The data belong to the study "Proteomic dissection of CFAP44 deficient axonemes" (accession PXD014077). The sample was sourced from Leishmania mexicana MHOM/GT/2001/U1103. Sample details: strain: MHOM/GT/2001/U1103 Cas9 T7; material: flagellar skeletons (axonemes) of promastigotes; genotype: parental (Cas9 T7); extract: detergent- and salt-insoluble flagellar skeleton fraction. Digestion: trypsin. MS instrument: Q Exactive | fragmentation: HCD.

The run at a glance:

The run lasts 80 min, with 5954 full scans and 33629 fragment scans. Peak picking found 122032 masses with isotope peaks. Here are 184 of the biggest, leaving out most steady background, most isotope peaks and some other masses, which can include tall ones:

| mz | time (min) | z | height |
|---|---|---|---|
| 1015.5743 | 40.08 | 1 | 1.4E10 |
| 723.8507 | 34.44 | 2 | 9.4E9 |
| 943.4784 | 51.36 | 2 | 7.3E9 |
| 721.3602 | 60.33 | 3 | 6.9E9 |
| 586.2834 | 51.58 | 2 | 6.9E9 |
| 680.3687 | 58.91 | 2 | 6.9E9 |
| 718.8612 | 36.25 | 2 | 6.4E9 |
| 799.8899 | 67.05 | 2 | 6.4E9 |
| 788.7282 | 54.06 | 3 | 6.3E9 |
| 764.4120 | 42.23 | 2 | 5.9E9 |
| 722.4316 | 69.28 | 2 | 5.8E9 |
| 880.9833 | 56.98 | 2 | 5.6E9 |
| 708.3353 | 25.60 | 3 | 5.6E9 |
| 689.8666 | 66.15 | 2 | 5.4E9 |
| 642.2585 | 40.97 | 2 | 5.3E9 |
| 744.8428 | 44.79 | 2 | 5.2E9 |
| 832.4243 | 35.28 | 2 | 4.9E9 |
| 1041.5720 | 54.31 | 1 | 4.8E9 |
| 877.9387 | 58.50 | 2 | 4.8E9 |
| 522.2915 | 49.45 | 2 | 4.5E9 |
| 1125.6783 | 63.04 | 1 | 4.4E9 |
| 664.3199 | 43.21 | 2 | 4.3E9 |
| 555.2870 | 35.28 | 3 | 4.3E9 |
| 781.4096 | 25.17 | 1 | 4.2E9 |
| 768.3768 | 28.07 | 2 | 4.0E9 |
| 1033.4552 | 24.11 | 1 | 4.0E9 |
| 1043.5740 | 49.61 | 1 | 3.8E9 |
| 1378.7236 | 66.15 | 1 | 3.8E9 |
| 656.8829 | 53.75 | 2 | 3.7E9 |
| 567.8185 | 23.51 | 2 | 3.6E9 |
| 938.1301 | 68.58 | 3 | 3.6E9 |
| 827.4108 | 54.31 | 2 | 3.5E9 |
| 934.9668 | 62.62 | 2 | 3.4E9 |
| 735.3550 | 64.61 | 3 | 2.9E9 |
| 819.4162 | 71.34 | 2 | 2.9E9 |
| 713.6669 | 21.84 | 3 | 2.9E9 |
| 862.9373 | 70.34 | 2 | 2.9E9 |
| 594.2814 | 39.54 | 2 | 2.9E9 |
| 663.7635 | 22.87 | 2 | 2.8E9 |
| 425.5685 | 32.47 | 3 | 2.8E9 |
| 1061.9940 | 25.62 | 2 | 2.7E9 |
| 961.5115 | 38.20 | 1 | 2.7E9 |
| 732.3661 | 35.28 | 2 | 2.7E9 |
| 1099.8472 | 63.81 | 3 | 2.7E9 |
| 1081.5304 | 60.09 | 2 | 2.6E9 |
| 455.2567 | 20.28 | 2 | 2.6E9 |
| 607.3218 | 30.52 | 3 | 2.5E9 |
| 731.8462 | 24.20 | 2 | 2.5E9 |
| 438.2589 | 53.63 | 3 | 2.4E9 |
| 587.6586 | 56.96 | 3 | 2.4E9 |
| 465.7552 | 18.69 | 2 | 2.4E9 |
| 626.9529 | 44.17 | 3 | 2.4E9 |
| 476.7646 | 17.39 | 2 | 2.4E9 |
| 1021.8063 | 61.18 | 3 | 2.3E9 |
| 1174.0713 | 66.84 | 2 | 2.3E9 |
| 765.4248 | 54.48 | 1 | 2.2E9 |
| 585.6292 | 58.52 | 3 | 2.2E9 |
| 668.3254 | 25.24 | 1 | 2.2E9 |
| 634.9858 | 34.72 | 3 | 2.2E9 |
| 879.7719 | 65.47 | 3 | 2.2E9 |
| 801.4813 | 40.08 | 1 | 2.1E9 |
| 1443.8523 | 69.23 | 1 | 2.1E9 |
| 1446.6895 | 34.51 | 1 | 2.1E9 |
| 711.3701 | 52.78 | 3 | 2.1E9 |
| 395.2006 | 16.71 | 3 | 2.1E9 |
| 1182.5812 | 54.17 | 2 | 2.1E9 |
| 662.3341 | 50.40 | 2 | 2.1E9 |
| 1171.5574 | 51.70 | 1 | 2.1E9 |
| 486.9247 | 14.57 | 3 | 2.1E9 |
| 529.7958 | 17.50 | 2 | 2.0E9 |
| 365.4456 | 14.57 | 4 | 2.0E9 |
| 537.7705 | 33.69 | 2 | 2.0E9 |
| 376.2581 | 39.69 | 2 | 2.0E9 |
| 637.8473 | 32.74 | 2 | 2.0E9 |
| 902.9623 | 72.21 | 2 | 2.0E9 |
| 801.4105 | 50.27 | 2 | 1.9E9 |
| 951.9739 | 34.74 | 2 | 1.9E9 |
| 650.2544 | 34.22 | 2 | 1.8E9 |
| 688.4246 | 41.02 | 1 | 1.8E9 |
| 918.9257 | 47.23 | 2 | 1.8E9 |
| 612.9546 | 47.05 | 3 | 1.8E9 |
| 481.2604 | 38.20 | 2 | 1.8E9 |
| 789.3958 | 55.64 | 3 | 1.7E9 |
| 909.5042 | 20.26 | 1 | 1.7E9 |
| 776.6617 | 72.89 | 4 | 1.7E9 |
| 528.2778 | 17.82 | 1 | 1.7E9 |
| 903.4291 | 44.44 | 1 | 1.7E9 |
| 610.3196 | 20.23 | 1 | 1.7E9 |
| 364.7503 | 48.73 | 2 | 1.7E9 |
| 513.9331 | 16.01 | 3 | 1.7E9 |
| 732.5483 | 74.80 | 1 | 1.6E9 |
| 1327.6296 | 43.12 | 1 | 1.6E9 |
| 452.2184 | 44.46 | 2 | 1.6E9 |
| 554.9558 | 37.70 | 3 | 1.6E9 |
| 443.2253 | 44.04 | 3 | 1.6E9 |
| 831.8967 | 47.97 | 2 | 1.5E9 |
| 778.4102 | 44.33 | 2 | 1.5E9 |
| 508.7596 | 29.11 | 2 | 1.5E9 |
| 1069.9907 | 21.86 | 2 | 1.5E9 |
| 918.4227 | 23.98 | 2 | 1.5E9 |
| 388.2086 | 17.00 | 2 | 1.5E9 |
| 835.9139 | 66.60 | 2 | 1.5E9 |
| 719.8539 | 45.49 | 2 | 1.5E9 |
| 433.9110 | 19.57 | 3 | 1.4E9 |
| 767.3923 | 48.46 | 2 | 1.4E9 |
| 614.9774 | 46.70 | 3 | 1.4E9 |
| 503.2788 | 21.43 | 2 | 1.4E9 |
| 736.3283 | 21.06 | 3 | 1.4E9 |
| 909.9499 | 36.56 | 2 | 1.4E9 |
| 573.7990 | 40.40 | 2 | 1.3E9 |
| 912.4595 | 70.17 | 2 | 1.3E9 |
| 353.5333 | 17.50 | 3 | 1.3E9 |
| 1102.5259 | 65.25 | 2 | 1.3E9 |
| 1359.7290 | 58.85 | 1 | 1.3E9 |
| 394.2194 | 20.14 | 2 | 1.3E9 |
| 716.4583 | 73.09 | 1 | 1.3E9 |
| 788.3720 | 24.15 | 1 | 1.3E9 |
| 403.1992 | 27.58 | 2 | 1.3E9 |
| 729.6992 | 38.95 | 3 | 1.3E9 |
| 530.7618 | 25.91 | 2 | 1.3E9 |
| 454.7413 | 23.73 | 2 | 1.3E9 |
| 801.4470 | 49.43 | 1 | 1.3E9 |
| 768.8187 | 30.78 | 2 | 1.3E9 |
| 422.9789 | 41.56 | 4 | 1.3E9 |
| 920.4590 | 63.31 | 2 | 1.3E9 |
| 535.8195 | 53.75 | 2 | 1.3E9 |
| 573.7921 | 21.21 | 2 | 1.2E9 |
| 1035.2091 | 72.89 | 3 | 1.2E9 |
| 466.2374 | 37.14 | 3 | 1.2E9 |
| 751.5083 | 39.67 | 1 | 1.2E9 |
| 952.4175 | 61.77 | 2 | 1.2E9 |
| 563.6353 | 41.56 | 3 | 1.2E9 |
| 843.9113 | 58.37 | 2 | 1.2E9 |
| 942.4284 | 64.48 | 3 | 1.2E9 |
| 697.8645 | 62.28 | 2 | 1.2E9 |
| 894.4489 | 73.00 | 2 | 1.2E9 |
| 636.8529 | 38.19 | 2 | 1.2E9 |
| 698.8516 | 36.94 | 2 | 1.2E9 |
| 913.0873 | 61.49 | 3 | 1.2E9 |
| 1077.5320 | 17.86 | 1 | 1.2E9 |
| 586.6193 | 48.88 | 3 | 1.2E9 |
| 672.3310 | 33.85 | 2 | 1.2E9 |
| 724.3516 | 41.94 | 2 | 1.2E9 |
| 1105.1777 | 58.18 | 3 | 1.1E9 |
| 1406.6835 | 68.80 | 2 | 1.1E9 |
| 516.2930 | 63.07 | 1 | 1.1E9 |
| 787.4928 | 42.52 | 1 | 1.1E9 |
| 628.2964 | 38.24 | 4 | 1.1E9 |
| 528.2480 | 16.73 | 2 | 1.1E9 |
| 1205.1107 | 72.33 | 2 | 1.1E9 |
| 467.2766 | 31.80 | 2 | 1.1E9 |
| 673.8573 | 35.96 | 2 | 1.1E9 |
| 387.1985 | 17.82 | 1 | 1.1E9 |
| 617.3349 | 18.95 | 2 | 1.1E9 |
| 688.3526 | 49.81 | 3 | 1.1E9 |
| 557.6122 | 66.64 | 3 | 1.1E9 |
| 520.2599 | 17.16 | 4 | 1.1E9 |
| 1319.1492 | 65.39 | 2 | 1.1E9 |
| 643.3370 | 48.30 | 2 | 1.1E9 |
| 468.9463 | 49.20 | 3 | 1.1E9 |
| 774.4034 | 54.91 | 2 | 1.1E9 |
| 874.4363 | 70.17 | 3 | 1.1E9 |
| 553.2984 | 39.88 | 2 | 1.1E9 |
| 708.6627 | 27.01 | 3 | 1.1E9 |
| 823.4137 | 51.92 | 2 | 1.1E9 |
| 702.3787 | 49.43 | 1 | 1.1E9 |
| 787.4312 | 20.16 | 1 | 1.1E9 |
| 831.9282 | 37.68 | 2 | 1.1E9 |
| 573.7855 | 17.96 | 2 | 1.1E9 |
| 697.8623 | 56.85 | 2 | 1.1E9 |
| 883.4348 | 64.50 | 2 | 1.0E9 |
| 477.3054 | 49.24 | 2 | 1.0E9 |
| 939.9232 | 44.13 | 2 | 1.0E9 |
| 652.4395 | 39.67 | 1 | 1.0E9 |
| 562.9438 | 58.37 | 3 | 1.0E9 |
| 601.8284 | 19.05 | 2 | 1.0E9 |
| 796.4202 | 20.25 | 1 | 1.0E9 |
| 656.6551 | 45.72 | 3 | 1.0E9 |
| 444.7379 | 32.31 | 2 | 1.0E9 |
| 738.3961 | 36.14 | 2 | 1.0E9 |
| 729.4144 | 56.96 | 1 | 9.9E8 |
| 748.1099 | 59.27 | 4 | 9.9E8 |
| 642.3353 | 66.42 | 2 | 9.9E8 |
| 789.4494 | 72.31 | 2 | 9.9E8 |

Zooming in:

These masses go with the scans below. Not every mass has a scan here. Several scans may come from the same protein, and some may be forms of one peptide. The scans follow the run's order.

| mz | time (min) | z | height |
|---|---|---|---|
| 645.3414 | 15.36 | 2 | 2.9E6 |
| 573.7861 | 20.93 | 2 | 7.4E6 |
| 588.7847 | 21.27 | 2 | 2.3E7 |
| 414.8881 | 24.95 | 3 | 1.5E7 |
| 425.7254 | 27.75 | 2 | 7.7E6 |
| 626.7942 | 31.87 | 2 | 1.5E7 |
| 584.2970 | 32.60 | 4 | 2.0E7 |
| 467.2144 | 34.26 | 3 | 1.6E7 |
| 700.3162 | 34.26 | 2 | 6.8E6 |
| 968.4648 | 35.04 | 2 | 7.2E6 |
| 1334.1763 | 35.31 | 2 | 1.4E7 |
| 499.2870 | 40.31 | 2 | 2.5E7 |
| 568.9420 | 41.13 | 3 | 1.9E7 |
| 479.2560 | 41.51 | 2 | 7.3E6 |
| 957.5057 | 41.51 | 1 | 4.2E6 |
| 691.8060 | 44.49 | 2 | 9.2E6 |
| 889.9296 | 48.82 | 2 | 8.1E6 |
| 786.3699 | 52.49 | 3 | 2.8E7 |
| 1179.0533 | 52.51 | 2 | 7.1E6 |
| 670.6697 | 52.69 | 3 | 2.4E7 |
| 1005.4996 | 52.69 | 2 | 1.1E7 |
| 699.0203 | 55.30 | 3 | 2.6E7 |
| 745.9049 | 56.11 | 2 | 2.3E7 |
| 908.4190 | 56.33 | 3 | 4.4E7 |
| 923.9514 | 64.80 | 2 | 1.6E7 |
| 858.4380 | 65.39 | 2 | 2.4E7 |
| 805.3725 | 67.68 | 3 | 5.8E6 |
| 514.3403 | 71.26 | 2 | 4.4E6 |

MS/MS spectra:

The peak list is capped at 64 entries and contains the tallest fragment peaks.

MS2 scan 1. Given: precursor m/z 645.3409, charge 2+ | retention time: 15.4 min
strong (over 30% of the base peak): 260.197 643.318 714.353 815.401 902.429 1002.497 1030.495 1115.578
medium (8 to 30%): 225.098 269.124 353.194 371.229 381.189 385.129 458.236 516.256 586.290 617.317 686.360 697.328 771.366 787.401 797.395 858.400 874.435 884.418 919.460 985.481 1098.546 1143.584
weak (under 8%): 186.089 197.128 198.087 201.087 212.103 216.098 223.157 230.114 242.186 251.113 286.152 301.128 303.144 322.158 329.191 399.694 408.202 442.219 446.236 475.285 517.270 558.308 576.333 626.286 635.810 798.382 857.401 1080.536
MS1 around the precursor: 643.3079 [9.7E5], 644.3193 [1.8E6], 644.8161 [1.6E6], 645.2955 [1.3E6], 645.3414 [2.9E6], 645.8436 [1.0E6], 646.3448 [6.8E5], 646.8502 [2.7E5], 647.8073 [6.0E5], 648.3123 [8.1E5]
Best candidate: RTAEQGATSQLK
Confidence in the match: 0.90
Protein: OSM3-like kinesin (LMXM_31_0680, E9B2J1)
Marked peaks: int. QG 186.089, int. SQ-H2O 198.087, int. AE 201.087, int. GAT-H2O 212.103, int. SQ 216.098, int. GAT 230.114, y2-H2O 242.186, y2 260.197, b6^2+ 322.158, b3 329.191, y3-NH3 371.229, b8-NH3^2+ 399.694, b8^2+ 408.202, b4 458.236, y4 475.285, y5 576.333, b5 586.290, b6-NH3 626.286, b6 643.318, a7 686.360, b7-NH3 697.328, b7 714.353, a8 787.401, b8-H2O 797.395, b8-NH3 798.382, b8 815.401, a9 874.435, b9-H2O 884.418, b9 902.429, a10 1002.497, b10 1030.495, y11-H2O 1115.578, b11 1143.584

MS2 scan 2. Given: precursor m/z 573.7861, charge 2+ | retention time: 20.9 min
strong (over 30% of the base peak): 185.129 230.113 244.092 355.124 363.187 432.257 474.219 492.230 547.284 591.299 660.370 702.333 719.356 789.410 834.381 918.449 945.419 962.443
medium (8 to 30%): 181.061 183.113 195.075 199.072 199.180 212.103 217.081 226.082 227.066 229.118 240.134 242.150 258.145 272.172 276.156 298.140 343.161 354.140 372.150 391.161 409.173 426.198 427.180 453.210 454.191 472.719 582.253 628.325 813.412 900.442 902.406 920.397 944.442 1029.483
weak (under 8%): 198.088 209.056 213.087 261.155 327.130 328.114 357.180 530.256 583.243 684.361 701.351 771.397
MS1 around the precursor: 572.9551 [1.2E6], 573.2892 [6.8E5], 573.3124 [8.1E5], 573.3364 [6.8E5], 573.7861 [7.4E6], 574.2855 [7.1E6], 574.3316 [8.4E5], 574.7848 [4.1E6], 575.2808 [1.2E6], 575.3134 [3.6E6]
Best candidate: ALQDQVESEK
Confidence in the match: 0.99
Protein: OSM3-like kinesin (LMXM_31_0680, E9B2J1)
Marked peaks: b2 185.129, int. ES-H2O 199.072, int. ES 217.081, int. VE 229.118, int. LQ 242.150, int. QD 244.092, y2-H2O 258.145, y2 276.156, int. DQV 343.161, int. LQD 357.180, y3 363.187, int. QDQ 372.150, y8-H2O^2+ 472.719, y4-H2O 474.219, y4 492.230, y5 591.299, y6-H2O 701.351, y6-NH3 702.333, y6 719.356, y7 834.381, y8-NH3 945.419, y8 962.443

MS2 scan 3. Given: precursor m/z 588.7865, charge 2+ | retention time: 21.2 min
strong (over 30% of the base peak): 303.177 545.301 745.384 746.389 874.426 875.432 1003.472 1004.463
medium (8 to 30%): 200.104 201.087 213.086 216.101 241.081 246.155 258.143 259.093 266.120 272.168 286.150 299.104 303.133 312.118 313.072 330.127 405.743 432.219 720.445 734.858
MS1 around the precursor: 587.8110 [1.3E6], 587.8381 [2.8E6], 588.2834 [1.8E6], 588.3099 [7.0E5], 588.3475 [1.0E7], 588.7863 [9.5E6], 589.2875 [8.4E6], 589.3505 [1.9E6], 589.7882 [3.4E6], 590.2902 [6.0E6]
Best candidate: TAEEAELEQR picked at isotope +1
Confidence in the match: 0.99
Protein: Uncharacterized protein (LMXM_09_1510, E9AN04)
Marked peaks: int. AE 201.087, int. EE-H2O 241.081, int. EE 259.093, y2-NH3 286.150, y2 303.177, int. AEE-H2O 312.118, int. AEE 330.127, y3 432.219, y4 545.301, y6 745.384, y6 iso1 746.389, y7 874.426, y7 iso1 875.432, y8 1003.472

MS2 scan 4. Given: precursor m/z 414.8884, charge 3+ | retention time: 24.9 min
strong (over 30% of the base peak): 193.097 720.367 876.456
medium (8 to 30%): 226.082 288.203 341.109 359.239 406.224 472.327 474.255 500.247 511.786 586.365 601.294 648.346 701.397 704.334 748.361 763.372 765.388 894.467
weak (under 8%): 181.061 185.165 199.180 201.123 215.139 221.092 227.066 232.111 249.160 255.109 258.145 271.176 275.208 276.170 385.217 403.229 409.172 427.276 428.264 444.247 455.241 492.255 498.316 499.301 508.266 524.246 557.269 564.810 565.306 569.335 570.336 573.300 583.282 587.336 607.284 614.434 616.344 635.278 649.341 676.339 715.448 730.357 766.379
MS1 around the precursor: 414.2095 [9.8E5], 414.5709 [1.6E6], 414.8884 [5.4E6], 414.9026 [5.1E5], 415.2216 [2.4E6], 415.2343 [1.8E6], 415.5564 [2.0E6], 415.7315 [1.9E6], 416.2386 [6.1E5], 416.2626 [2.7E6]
Best candidate: GYLDRDTFKK
Confidence in the match: 0.45
Protein: Calmodulin-related protein (LMXM_29_3360, E9B1B1), if the peptide is right
Marked peaks: a2 193.097, b2 221.092, y2 275.208, int. LDR 385.217, y7^2+ 455.241, int. LDRD 500.247, y8^2+ 511.786

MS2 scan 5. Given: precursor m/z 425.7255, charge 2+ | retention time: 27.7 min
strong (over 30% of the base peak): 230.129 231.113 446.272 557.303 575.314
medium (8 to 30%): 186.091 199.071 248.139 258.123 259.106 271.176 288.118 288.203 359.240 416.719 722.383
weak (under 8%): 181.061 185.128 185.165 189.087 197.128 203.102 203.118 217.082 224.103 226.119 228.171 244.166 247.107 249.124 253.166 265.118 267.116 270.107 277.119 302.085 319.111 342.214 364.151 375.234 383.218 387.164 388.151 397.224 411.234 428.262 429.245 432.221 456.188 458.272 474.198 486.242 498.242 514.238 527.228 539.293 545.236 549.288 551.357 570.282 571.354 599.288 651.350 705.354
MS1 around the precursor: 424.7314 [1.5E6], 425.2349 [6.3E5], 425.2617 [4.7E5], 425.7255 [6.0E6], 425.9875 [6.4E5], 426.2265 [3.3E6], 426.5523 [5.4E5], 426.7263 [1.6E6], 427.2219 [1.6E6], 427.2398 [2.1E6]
Best candidate: QFESALR
Confidence in the match: 0.98
Protein: Uncharacterized protein (LMXM_09_1510, E9AN04)
Marked peaks: int. AL 185.128, int. ES-CO 189.087, int. ES-H2O 199.071, int. ES 217.082, a2 248.139, int. FE-CO 249.124, b2-H2O 258.123, b2-NH3 259.106, int. ESA-H2O 270.107, y2-NH3 271.176, int. FE 277.119, int. ESA 288.118, y2 288.203, y3-NH3 342.214, y3 359.240, int. FES 364.151, b3-H2O 387.164, b3-NH3 388.151, precursor-H2O^2+ 416.719, y4-H2O 428.262, y4-NH3 429.245, y4 446.272, b4-H2O 474.198, b5-H2O 545.236, y5-H2O 557.303, y5 575.314, y6-NH3 705.354, y6 722.383

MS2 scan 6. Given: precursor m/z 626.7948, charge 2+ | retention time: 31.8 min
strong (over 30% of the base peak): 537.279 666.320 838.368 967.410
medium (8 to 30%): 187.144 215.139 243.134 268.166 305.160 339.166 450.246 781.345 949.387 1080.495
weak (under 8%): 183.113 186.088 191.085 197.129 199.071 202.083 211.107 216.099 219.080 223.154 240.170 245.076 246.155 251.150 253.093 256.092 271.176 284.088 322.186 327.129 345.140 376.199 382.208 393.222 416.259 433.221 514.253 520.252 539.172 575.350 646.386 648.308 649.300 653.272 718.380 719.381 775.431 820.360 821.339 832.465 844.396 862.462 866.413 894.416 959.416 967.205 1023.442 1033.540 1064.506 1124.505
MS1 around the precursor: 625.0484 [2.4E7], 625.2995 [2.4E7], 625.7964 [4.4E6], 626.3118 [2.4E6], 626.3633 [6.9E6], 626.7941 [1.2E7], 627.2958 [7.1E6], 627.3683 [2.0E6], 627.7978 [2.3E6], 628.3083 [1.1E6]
Best candidate: ATLEGDESGAFR
Confidence in the match: 0.99
Protein: Uncharacterized protein (LMXM_09_1510, E9AN04)
Marked peaks: int. TL-CO 187.144, int. TL-H2O 197.129, int. TL 215.139, int. SGA 216.099, int. LE 243.134, int. DE 245.076, b3-H2O 268.166, y2-NH3 305.160, y2 322.186, int. ESGA 345.140, y3-NH3 376.199, y3 393.222, y4-NH3 433.221, y4 450.246, y5-NH3 520.252, y5 537.279, y6-H2O 648.308, y6-NH3 649.300, y6 666.320, y7 781.345, y8-H2O 820.360, y8-NH3 821.339, y8 838.368, y9 967.410, y10 1080.495

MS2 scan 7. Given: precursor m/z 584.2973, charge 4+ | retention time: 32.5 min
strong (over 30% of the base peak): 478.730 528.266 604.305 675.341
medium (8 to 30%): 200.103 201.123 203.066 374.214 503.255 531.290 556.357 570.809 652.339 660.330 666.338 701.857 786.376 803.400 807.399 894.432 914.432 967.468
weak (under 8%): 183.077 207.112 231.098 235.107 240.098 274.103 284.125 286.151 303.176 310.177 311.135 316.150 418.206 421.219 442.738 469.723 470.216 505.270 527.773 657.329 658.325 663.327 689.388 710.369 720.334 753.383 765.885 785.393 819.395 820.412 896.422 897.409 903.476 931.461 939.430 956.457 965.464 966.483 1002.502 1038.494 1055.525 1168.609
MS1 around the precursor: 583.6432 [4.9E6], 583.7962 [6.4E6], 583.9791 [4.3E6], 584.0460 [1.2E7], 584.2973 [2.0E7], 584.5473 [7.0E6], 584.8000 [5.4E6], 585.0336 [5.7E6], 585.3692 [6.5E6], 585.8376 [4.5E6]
Best candidate: unknown

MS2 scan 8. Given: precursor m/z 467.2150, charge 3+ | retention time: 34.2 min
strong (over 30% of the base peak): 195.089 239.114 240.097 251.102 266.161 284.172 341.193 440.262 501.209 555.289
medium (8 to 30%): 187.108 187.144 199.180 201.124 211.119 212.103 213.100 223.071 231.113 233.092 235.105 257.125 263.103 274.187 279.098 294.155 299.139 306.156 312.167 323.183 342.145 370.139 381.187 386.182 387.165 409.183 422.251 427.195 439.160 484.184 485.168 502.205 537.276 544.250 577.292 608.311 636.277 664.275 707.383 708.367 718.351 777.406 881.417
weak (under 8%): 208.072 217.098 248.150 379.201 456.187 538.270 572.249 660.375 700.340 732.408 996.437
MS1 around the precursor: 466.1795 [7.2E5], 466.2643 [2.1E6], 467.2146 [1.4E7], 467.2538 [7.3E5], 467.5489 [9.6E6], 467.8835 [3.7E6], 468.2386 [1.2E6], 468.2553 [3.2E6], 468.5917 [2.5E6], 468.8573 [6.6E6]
Best candidate: QQFDYYDVGHK
Confidence in the match: 0.99
Protein: Calmodulin-related protein (LMXM_29_3360, E9B1B1)
Marked peaks: int. GH 195.089, int. FD-CO 235.105, b2-H2O 239.114, b2-NH3 240.097, int. DY-CO 251.102, b2 257.125, int. FD 263.103, y2-H2O 266.161, int. DY 279.098, y2 284.172, int. VGH 294.155, y3-H2O 323.183, y3 341.193, b3-H2O 386.182, b3-NH3 387.165, int. DVGH 409.183, y4-H2O 422.251, y4 440.262, b4-H2O 501.209, y5-H2O 537.276, y5-NH3 538.270, y5 555.289, y9^2+ 572.249, b5-H2O 664.275, y6-H2O 700.340, y6 718.351, y7 881.417, y8 996.437

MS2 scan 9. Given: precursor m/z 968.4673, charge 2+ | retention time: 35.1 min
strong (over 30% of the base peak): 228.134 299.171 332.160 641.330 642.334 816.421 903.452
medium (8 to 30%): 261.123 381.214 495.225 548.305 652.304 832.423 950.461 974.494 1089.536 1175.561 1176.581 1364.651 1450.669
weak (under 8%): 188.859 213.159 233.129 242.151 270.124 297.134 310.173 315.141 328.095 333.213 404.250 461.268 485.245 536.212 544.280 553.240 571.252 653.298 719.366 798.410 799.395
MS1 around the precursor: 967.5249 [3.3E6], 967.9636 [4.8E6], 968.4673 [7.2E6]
Best candidate: GLQWSSTSNASPGNSGASVK picked at isotope +1
Confidence in the match: 0.99
Protein: Uncharacterized protein (LMXM_36_2270, E9AT04)
Marked peaks: int. LQ 242.151, b3 299.171, y3 333.213, y4 404.250, y5 461.268, b4 485.245, y6 548.305, y8 719.366, y9-H2O 798.410, y9-NH3 799.395, y9 816.421, y10 903.452, y11 974.494, y13 1175.561, y16 1450.669

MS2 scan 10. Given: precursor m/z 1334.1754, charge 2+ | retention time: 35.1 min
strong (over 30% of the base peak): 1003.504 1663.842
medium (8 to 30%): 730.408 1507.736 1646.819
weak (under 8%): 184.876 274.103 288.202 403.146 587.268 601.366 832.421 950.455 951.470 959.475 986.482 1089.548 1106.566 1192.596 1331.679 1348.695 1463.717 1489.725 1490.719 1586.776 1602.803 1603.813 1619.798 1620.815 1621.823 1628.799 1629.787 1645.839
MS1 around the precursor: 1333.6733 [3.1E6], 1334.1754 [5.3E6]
Best candidate: SVPVRYFVFHSSVDEAATVAATASR
Confidence in the match: 0.35
Marked peaks: b7-NH3 832.421, y22^2+ 1192.596, y14 1348.695, b14-H2O 1602.803, b14-NH3 1603.813, b14 1620.815

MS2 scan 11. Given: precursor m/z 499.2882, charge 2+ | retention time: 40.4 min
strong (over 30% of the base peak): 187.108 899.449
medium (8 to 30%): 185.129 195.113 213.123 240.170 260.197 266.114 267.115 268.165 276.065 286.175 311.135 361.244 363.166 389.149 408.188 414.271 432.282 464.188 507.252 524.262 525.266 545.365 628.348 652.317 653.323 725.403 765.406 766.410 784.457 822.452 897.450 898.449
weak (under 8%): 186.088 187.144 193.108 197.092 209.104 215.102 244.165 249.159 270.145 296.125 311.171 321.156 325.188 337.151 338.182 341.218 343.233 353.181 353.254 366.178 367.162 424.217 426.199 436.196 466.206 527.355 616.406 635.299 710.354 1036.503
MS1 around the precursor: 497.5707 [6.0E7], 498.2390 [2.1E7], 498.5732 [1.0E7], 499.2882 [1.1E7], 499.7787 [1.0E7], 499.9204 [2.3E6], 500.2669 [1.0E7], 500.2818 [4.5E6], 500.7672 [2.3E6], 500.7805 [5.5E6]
Best candidate: [Gln->pyro-Glu]-QAAGATAALLK
Confidence in the match: 0.50
Protein: Uncharacterized protein (LMXM_36_2270, E9AT04), if the peptide is right
Marked peaks: y2 260.197, b4 311.135, y6 616.406

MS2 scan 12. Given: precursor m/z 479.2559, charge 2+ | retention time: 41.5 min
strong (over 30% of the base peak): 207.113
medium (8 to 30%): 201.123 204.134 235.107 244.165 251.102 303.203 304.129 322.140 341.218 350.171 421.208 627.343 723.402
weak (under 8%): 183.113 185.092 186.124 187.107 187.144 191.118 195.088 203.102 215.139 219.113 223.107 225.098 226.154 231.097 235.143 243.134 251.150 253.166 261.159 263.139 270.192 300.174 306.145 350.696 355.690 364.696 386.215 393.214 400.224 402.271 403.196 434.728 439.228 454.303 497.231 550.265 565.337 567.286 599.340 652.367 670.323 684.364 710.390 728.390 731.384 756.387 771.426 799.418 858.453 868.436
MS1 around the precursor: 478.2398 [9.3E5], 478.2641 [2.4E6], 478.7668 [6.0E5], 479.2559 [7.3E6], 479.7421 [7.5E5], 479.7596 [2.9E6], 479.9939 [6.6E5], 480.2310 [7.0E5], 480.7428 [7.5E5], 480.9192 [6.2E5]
Best candidate: SFASYVVGK
Confidence in the match: 0.99
Protein: Uncharacterized protein (LMXM_09_1510, E9AN04)
Marked peaks: y2-H2O 186.124, y2-NH3 187.107, int. FA-CO 191.118, y2 204.134, a2 207.113, int. FA 219.113, int. SY-CO 223.107, b2 235.107, int. YV-CO 235.143, int. SY 251.102, int. YV 263.139, y3 303.203, int. ASY-H2O 304.129, b3 306.145, int. ASY 322.140, int. SYV 350.171, y4 402.271, int. ASYV 421.208, y5 565.337, y6 652.367, y7 723.402

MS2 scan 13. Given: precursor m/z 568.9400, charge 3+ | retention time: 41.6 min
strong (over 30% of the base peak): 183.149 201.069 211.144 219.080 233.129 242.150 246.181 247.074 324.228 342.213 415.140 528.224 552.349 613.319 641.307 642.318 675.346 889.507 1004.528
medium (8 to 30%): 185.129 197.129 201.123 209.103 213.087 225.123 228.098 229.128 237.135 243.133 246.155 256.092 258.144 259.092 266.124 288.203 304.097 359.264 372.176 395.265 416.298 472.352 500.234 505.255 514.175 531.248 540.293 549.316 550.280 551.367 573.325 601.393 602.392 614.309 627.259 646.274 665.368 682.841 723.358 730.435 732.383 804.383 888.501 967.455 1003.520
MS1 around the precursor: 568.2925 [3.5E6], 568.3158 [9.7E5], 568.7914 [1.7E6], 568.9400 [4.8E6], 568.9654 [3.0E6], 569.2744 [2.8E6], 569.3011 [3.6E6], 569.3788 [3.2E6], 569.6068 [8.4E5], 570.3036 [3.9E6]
Best candidate: C[Pyro-carbamidomethyl]RDILPYEAERGDK
Confidence in the match: 0.40
Protein: OSM3-like kinesin (LMXM_31_0680, E9B2J1), if the peptide is right
Marked peaks: y4-H2O^2+ 229.128, b3 415.140, b4 528.224, b5 641.307, y6 675.346, y7 804.383, y8 967.455

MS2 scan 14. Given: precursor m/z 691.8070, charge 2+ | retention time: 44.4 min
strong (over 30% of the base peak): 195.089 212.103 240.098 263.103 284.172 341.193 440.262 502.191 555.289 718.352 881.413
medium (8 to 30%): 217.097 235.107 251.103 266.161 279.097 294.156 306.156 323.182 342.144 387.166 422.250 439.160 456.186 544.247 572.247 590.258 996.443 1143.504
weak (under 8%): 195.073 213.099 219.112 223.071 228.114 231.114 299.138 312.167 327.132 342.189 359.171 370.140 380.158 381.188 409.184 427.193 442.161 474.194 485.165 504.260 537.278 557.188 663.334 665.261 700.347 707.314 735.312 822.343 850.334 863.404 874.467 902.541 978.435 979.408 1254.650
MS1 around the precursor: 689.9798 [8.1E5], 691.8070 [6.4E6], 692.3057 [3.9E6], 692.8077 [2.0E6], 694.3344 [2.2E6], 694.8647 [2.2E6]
Compared with scan 8, this peptide measures about 17.02 Da lighter. The peaks in common include scan 8's y2, y3, y4, y5, y6, y7 and y8. Moved by the same mass: scan 8's b2 to 240.098.
Best candidate: [Gln->pyro-Glu]-QQFDYYDVGHK
Confidence in the match: 0.99
Protein: Calmodulin-related protein (LMXM_29_3360, E9B1B1)
Marked peaks: int. GH 195.089, a2 212.103, b2-NH3 223.071, int. FD-CO 235.107, b2 240.098, int. DY-CO 251.103, int. FD 263.103, y2-H2O 266.161, int. DY 279.097, y2 284.172, int. VGH 294.156, int. YY-CO 299.138, y3-H2O 323.182, int. YY 327.132, y3 341.193, a3 359.171, b3-NH3 370.140, b3 387.166, int. DVGH 409.184, y4-H2O 422.250, y4 440.262, int. DYY 442.161, b4-NH3 485.165, b4 502.191, y5-H2O 537.278, y5 555.289, int. DYYD 557.188, b5 665.261, y6-H2O 700.347, y6 718.352, y7-H2O 863.404, y7 881.413, y8-H2O 978.435, y8-NH3 979.408, y8 996.443, y9 1143.504

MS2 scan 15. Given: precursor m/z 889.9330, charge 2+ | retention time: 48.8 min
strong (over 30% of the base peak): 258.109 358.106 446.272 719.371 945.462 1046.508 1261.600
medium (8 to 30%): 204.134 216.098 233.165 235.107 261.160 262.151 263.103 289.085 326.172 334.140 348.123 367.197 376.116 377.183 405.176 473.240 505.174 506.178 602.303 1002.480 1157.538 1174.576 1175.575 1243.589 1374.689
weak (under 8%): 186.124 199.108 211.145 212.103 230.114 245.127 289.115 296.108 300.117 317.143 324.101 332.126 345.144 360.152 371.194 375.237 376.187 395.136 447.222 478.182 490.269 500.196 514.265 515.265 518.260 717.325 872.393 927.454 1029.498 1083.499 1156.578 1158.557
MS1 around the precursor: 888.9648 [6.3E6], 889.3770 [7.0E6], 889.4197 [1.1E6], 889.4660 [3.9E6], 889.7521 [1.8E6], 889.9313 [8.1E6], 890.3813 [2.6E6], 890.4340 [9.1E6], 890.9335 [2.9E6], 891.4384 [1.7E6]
Best candidate: AADFLSQTPEGTDALSR
Confidence in the match: 0.99
Protein: Uncharacterized protein (LMXM_36_2270, E9AT04)
Marked peaks: int. TP 199.108, int. SQ 216.098, a3 230.114, int. FL-CO 233.165, int. DF-CO 235.107, y2-NH3 245.127, b3 258.109, int. FL 261.160, y2 262.151, int. DF 263.103, int. SQT 317.143, int. ADF 334.140, y3 375.237, int. DFL 376.187, a4 377.183, b4 405.176, y4 446.272, int. ADFL 447.222, y9^2+ 473.240, a5 490.269, int. PEGTD 500.196, b5 518.260, y7 719.371, y9-H2O 927.454, y9 945.462, y10 1046.508, y11-NH3 1157.538, y11 1174.576, y11 iso1 1175.575, y12-H2O 1243.589, y12 1261.600, y13 1374.689

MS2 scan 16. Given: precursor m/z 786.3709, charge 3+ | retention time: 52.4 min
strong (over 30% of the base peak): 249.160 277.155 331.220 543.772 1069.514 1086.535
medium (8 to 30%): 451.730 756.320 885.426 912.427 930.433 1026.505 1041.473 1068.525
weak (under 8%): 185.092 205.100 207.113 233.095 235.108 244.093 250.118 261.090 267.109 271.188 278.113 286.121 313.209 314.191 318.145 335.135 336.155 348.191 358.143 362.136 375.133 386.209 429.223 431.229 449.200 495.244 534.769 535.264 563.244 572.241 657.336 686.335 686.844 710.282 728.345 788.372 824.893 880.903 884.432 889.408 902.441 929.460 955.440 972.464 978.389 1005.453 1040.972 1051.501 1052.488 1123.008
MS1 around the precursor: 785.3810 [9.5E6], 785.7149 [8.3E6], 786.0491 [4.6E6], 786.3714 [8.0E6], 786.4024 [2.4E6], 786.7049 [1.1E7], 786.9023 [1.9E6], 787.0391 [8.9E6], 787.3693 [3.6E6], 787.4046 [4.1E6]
Best candidate: IYATMENYGLDPSPMEVDRR
Confidence in the match: 0.90
Protein: Calmodulin-related protein (LMXM_29_3360, E9B1B1)
Marked peaks: int. PS 185.092, int. TM-CO 205.100, int. YA-CO 207.113, int. TM 233.095, int. YA 235.108, int. EN 244.093, a2 249.160, int. NY-CO 250.118, int. ME 261.090, b2 277.155, int. NY 278.113, y2-H2O 313.209, y2-NH3 314.191, int. YAT-H2O 318.145, y2 331.220, int. NYG 335.135, int. YAT 336.155, b3 348.191, int. PME 358.143, int. TME 362.136, int. MEN 375.133, y3-NH3 429.223, b4-H2O 431.229, int. YGLD 449.200, y7^2+ 451.730, y8^2+ 495.244, y9-H2O^2+ 534.769, y9-NH3^2+ 535.264, y9^2+ 543.772, int. PMEVD 572.241, y5-NH3 657.336, y12^2+ 686.335, y6-NH3 788.372, y14^2+ 824.893, y15-NH3^2+ 880.903, y7-H2O 884.432, y7-NH3 885.426, y15^2+ 889.408, y7 902.441, y8-NH3 972.464, y17^2+ 1005.453, y18^2+ 1040.972, y18^2+ iso1 1041.473, y9-H2O 1068.525, y9-NH3 1069.514, y9 1086.535

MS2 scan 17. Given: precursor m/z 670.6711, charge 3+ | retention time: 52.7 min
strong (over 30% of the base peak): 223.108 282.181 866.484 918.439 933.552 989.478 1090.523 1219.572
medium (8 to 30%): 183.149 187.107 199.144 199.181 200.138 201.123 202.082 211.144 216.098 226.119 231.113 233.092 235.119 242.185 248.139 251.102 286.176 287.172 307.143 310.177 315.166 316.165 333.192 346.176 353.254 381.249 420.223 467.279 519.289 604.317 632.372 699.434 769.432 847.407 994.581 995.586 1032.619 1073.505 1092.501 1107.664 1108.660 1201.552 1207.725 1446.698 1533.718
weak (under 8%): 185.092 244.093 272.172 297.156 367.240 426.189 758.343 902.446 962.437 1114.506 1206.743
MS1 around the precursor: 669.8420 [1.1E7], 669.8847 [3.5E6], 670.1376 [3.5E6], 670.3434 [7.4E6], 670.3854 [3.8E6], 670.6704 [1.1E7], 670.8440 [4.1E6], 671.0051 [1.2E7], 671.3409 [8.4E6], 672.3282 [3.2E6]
Best candidate: YSILSGGIETAANERDWK
Confidence in the match: 0.99
Protein: Uncharacterized protein (LMXM_09_1510, E9AN04)
Marked peaks: int. SGG 202.082, y3-NH3^2+ 216.098, a2 223.108, b2-H2O 233.092, b2 251.102, int. LSGG 315.166, y2-NH3 316.165, y2 333.192, b3-H2O 346.176, y4 604.317, y6 847.407, b9-H2O 902.446, y7 918.439, y8 989.478, y9-NH3 1073.505, y9 1090.523, y10-H2O 1201.552, y10 1219.572, y13 1446.698, y14 1533.718

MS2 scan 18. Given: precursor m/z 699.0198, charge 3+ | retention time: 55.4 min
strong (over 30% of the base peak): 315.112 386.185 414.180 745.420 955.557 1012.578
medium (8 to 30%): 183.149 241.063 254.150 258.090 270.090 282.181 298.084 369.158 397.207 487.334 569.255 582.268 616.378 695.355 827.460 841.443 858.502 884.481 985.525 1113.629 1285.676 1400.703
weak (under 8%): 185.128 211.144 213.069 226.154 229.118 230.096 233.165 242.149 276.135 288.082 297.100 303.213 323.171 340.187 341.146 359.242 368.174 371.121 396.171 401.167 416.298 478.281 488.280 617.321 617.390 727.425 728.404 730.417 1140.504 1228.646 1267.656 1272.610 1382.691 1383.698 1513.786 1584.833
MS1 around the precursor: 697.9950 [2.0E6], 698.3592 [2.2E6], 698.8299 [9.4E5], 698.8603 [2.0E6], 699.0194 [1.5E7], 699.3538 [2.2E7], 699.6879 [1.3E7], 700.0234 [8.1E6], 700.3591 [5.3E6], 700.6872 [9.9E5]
Best candidate: C[Carbamidomethyl]PGVPAIDGDTGPLEEALRK
Confidence in the match: 0.99
Protein: Uncharacterized protein (LMXM_09_1510, E9AN04)
Marked peaks: int. PL-CO 183.149, int. AI 185.128, int. PL 211.144, int. ID 229.118, a2 230.096, int. PGV 254.150, b2 258.090, int. PAI 282.181, int. DGD 288.082, b3-H2O 297.100, y2 303.213, b3 315.112, int. PLE 340.187, a4 386.185, b4-H2O 396.171, int. PAID 397.207, int. IDGD 401.167, b4 414.180, y3 416.298, y8^2+ 478.281, y4 487.334, int. PAIDGD 569.255, b6 582.268, y5 616.378, b7 695.355, y6 745.420, y16^2+ 841.443, y7 858.502, y8 955.557, y9 1012.578, y10 1113.629, b12 1140.504, y11 1228.646, y12-H2O 1267.656, y12 1285.676, y13-H2O 1382.691, y13-H2O iso1 1383.698, y13 1400.703, y14 1513.786, y15 1584.833

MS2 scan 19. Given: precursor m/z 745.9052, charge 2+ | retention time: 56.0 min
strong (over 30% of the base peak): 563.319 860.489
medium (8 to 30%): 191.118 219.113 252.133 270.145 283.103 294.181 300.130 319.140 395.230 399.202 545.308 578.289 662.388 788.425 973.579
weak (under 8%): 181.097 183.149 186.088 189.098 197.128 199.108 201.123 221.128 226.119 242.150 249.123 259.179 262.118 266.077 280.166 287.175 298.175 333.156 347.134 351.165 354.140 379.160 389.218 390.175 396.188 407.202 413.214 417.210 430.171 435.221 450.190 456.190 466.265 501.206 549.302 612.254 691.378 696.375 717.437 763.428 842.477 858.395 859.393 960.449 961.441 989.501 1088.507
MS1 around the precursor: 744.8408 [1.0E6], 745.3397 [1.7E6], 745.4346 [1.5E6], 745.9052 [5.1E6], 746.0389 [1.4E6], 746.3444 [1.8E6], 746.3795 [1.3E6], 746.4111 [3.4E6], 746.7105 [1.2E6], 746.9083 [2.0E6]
Best candidate: AFNGQLPTVPATFK
Confidence in the match: 0.99
Protein: Uncharacterized protein (LMXM_09_1510, E9AN04)
Marked peaks: int. PT-H2O 181.097, int. GQ 186.088, a2 191.118, int. VP 197.128, int. PT 199.108, int. TV 201.123, b2 219.113, int. TF-CO 221.128, int. QL 242.150, int. TF 249.123, int. PAT-H2O 252.133, int. FN 262.118, int. PAT 270.145, int. PTV-H2O 280.166, y2 294.181, int. PTV 298.175, int. NGQ 300.130, int. FNG 319.140, b3 333.156, b4 390.175, y3 395.230, int. NGQL 413.214, y4 466.265, b5-NH3 501.206, y5-H2O 545.308, y5 563.319, y6 662.388, y7 763.428, y8-H2O 842.477, y8 860.489, y9 973.579

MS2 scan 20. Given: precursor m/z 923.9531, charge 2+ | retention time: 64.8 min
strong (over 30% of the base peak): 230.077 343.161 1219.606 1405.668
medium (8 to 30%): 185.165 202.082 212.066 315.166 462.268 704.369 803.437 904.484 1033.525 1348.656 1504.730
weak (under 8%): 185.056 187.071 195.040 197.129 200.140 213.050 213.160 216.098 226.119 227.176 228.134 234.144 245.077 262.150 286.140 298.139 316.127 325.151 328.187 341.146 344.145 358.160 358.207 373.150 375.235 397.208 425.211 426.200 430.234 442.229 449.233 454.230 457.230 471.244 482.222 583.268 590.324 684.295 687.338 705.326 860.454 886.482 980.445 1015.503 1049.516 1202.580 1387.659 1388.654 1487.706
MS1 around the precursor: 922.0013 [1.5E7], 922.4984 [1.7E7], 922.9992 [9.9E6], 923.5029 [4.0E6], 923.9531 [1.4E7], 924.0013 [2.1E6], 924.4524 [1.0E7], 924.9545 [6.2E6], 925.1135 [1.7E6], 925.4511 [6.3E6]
Best candidate: DNLVGEWETVNQSLSR
Confidence in the match: 0.99
Protein: Uncharacterized protein (LMXM_09_1510, E9AN04)
Marked peaks: int. LV-CO 185.165, int. GE 187.071, int. NL-CO 200.140, a2 202.082, b2-H2O 212.066, b2-NH3 213.050, int. LV 213.160, int. QS 216.098, int. NL 228.134, b2 230.077, y2 262.150, int. VGE 286.140, a3 315.166, int. EW 316.127, b3-H2O 325.151, b3 343.161, y3-NH3 358.207, int. GEW 373.150, y3 375.235, b4 442.229, y4 462.268, b5-NH3 482.222, y5 590.324, y6-NH3 687.338, y6 704.369, y7 803.437, y8-H2O 886.482, y8 904.484, y9 1033.525, y10-NH3 1202.580, y10 1219.606, y11 1348.656, y12-H2O 1387.659, y12-NH3 1388.654, y12 1405.668, y13-NH3 1487.706, y13 1504.730

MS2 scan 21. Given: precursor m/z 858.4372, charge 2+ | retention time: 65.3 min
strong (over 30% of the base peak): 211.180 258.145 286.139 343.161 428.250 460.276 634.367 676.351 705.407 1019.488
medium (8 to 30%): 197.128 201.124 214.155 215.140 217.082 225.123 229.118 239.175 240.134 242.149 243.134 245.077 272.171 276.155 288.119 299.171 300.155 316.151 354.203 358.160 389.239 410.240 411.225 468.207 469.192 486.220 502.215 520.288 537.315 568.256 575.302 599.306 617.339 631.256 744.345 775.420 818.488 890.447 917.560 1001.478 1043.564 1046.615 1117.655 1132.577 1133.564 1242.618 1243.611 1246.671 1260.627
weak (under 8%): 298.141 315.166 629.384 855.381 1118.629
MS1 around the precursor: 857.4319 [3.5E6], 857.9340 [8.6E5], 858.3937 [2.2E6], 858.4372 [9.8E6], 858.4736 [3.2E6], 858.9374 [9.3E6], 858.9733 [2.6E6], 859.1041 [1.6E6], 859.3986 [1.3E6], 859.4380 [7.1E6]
Best candidate: GIDGIQIEDVTDALEK
Confidence in the match: 0.99
Protein: Uncharacterized protein (LMXM_09_1510, E9AN04)
Marked peaks: a3 258.145, y2 276.155, b3 286.139, int. TDA 288.119, int. DVT-H2O 298.141, int. GIQ 299.171, int. DAL 300.155, a4 315.166, int. DVT 316.151, b4 343.161, int. IED 358.160, y3 389.239, y4 460.276, int. QIED 486.220, y5 575.302, y6 676.351, y7 775.420, y8 890.447, y9-H2O 1001.478, y9 1019.488, y10 1132.577, y11-H2O 1242.618, y11-NH3 1243.611, y11 1260.627

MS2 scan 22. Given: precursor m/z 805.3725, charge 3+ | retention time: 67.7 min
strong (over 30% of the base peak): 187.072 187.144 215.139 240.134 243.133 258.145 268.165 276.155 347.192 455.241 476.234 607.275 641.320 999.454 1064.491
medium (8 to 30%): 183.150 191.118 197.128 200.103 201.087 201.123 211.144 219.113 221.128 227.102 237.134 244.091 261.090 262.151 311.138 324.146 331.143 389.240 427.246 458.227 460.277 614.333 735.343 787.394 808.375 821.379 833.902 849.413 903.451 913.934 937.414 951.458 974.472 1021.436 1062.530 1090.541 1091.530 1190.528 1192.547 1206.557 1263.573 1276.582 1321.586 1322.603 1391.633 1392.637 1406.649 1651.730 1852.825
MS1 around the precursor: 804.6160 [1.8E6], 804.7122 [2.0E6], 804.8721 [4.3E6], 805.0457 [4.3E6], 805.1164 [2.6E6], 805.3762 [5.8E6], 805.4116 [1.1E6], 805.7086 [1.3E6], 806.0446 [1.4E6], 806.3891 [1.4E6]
Best candidate: ATLEGDESGAFRQ[Deamidated]LMAQMEAEK picked at isotope +1
Confidence in the match: 0.60
Alternatives: ATLEGDESGAFRQLMAQMEAEK picked at isotope +2 (0.25)
The extra dalton could be deamidation or an isotope peak.
Protein: Uncharacterized protein (LMXM_09_1510, E9AN04)
Marked peaks, taking the likeliest candidate: y2-H2O 258.145, b3-H2O 268.165, y2 276.155, int. MAQ 331.143, y3 347.192, y4-H2O 458.227, y4 476.234, y5 607.275, y6 735.343, y15^2+ 849.413, y16^2+ 913.934, y8 937.414, y19^2+ 1064.491

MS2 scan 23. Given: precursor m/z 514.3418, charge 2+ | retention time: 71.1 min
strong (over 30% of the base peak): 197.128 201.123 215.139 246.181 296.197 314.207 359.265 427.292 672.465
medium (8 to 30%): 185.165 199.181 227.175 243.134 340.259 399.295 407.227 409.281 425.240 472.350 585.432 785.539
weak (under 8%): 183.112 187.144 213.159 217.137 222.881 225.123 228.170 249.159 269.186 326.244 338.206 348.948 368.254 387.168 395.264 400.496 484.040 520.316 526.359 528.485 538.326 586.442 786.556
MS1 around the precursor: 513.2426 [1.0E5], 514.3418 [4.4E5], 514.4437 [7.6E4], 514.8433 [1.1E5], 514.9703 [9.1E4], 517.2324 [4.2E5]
Best candidate: ELLSLILVK
Confidence in the match: 0.99
Protein: Uncharacterized protein (LMXM_09_1510, E9AN04)
Marked peaks: int. LS-H2O 183.112, int. LV-CO 185.165, int. LL-CO 199.181, int. LS 201.123, int. LV 213.159, a2 215.139, b2-H2O 225.123, int. LL 227.175, y2-H2O 228.170, b2 243.134, y2 246.181, int. LLS-H2O 296.197, int. LLS 314.207, int. ILV 326.244, b3-H2O 338.206, int. LIL 340.259, y3 359.265, b4-H2O 425.240, int. LLSL 427.292, y4 472.350, b5-H2O 538.326, y5 585.432, y6 672.465

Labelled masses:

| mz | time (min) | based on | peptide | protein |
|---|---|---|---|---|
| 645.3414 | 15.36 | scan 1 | RTAEQGATSQLK | OSM3-like kinesin (E9B2J1) |
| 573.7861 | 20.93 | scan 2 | ALQDQVESEK | OSM3-like kinesin (E9B2J1) |
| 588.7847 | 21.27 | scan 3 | TAEEAELEQR picked at isotope +1 | Uncharacterized protein (E9AN04) |
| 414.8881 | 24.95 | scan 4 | GYLDRDTFKK (only a guess) | Calmodulin-related protein (E9B1B1), if the peptide is right |
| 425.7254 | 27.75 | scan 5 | QFESALR | Uncharacterized protein (E9AN04) |
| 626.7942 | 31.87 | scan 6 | ATLEGDESGAFR | Uncharacterized protein (E9AN04) |
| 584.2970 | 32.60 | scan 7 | no label | - |
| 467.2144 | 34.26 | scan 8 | QQFDYYDVGHK | Calmodulin-related protein (E9B1B1) |
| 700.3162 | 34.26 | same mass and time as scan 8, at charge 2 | QQFDYYDVGHK | Calmodulin-related protein (E9B1B1) |
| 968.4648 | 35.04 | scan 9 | GLQWSSTSNASPGNSGASVK picked at isotope +1 | Uncharacterized protein (E9AT04) |
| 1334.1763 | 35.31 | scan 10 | SVPVRYFVFHSSVDEAATVAATASR (only a guess) | - |
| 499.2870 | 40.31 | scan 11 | [Gln->pyro-Glu]-QAAGATAALLK (uncertain) | Uncharacterized protein (E9AT04), if the peptide is right |
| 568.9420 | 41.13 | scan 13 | C[Pyro-carbamidomethyl]RDILPYEAERGDK (only a guess) | OSM3-like kinesin (E9B2J1), if the peptide is right |
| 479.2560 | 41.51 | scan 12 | SFASYVVGK | Uncharacterized protein (E9AN04) |
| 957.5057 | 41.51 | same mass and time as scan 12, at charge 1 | SFASYVVGK | Uncharacterized protein (E9AN04) |
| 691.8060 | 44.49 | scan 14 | [Gln->pyro-Glu]-QQFDYYDVGHK | Calmodulin-related protein (E9B1B1) |
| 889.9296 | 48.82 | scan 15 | AADFLSQTPEGTDALSR | Uncharacterized protein (E9AT04) |
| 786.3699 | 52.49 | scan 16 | IYATMENYGLDPSPMEVDRR | Calmodulin-related protein (E9B1B1) |
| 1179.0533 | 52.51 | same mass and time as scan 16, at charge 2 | IYATMENYGLDPSPMEVDRR | Calmodulin-related protein (E9B1B1) |
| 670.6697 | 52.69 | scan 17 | YSILSGGIETAANERDWK | Uncharacterized protein (E9AN04) |
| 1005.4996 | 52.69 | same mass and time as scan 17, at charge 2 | YSILSGGIETAANERDWK | Uncharacterized protein (E9AN04) |
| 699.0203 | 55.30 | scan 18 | C[Carbamidomethyl]PGVPAIDGDTGPLEEALRK | Uncharacterized protein (E9AN04) |
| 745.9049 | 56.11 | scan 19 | AFNGQLPTVPATFK | Uncharacterized protein (E9AN04) |
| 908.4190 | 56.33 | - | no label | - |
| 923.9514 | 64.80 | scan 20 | DNLVGEWETVNQSLSR | Uncharacterized protein (E9AN04) |
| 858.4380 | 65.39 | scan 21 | GIDGIQIEDVTDALEK | Uncharacterized protein (E9AN04) |
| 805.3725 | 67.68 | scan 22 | ATLEGDESGAFRQ[Deamidated]LMAQMEAEK picked at isotope +1 (uncertain) | Uncharacterized protein (E9AN04) |
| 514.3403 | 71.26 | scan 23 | ELLSLILVK | Uncharacterized protein (E9AN04) |

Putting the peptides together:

- Scans 1 and 2: 2 peptides of OSM3-like kinesin (LMXM_31_0680, E9B2J1). These scans cover residues 558-569 and 606-615 of its 1117 residues. Scan 13 may belong here too.
- Scans 3, 5, 6, 12, 17, 18, 19, 20, 21, 22 and 23: 11 peptides of Uncharacterized protein (LMXM_09_1510, E9AN04). These scans cover residues 989-1008, 1072-1093, 1118-1134, 1149-1164, 1267-1316 and 1417-1432 of its 1544 residues.
- Scans 8, 14 and 16: 2 peptides of Calmodulin-related protein (LMXM_29_3360, E9B1B1). These scans cover residues 659-669 and 680-699 of its 725 residues. Scan 4 may belong here too.
- Scans 9 and 15: 2 peptides of Uncharacterized protein (LMXM_36_2270, E9AT04). These scans cover residues 174-190 and 301-320 of its 461 residues. Scan 11 may belong here too.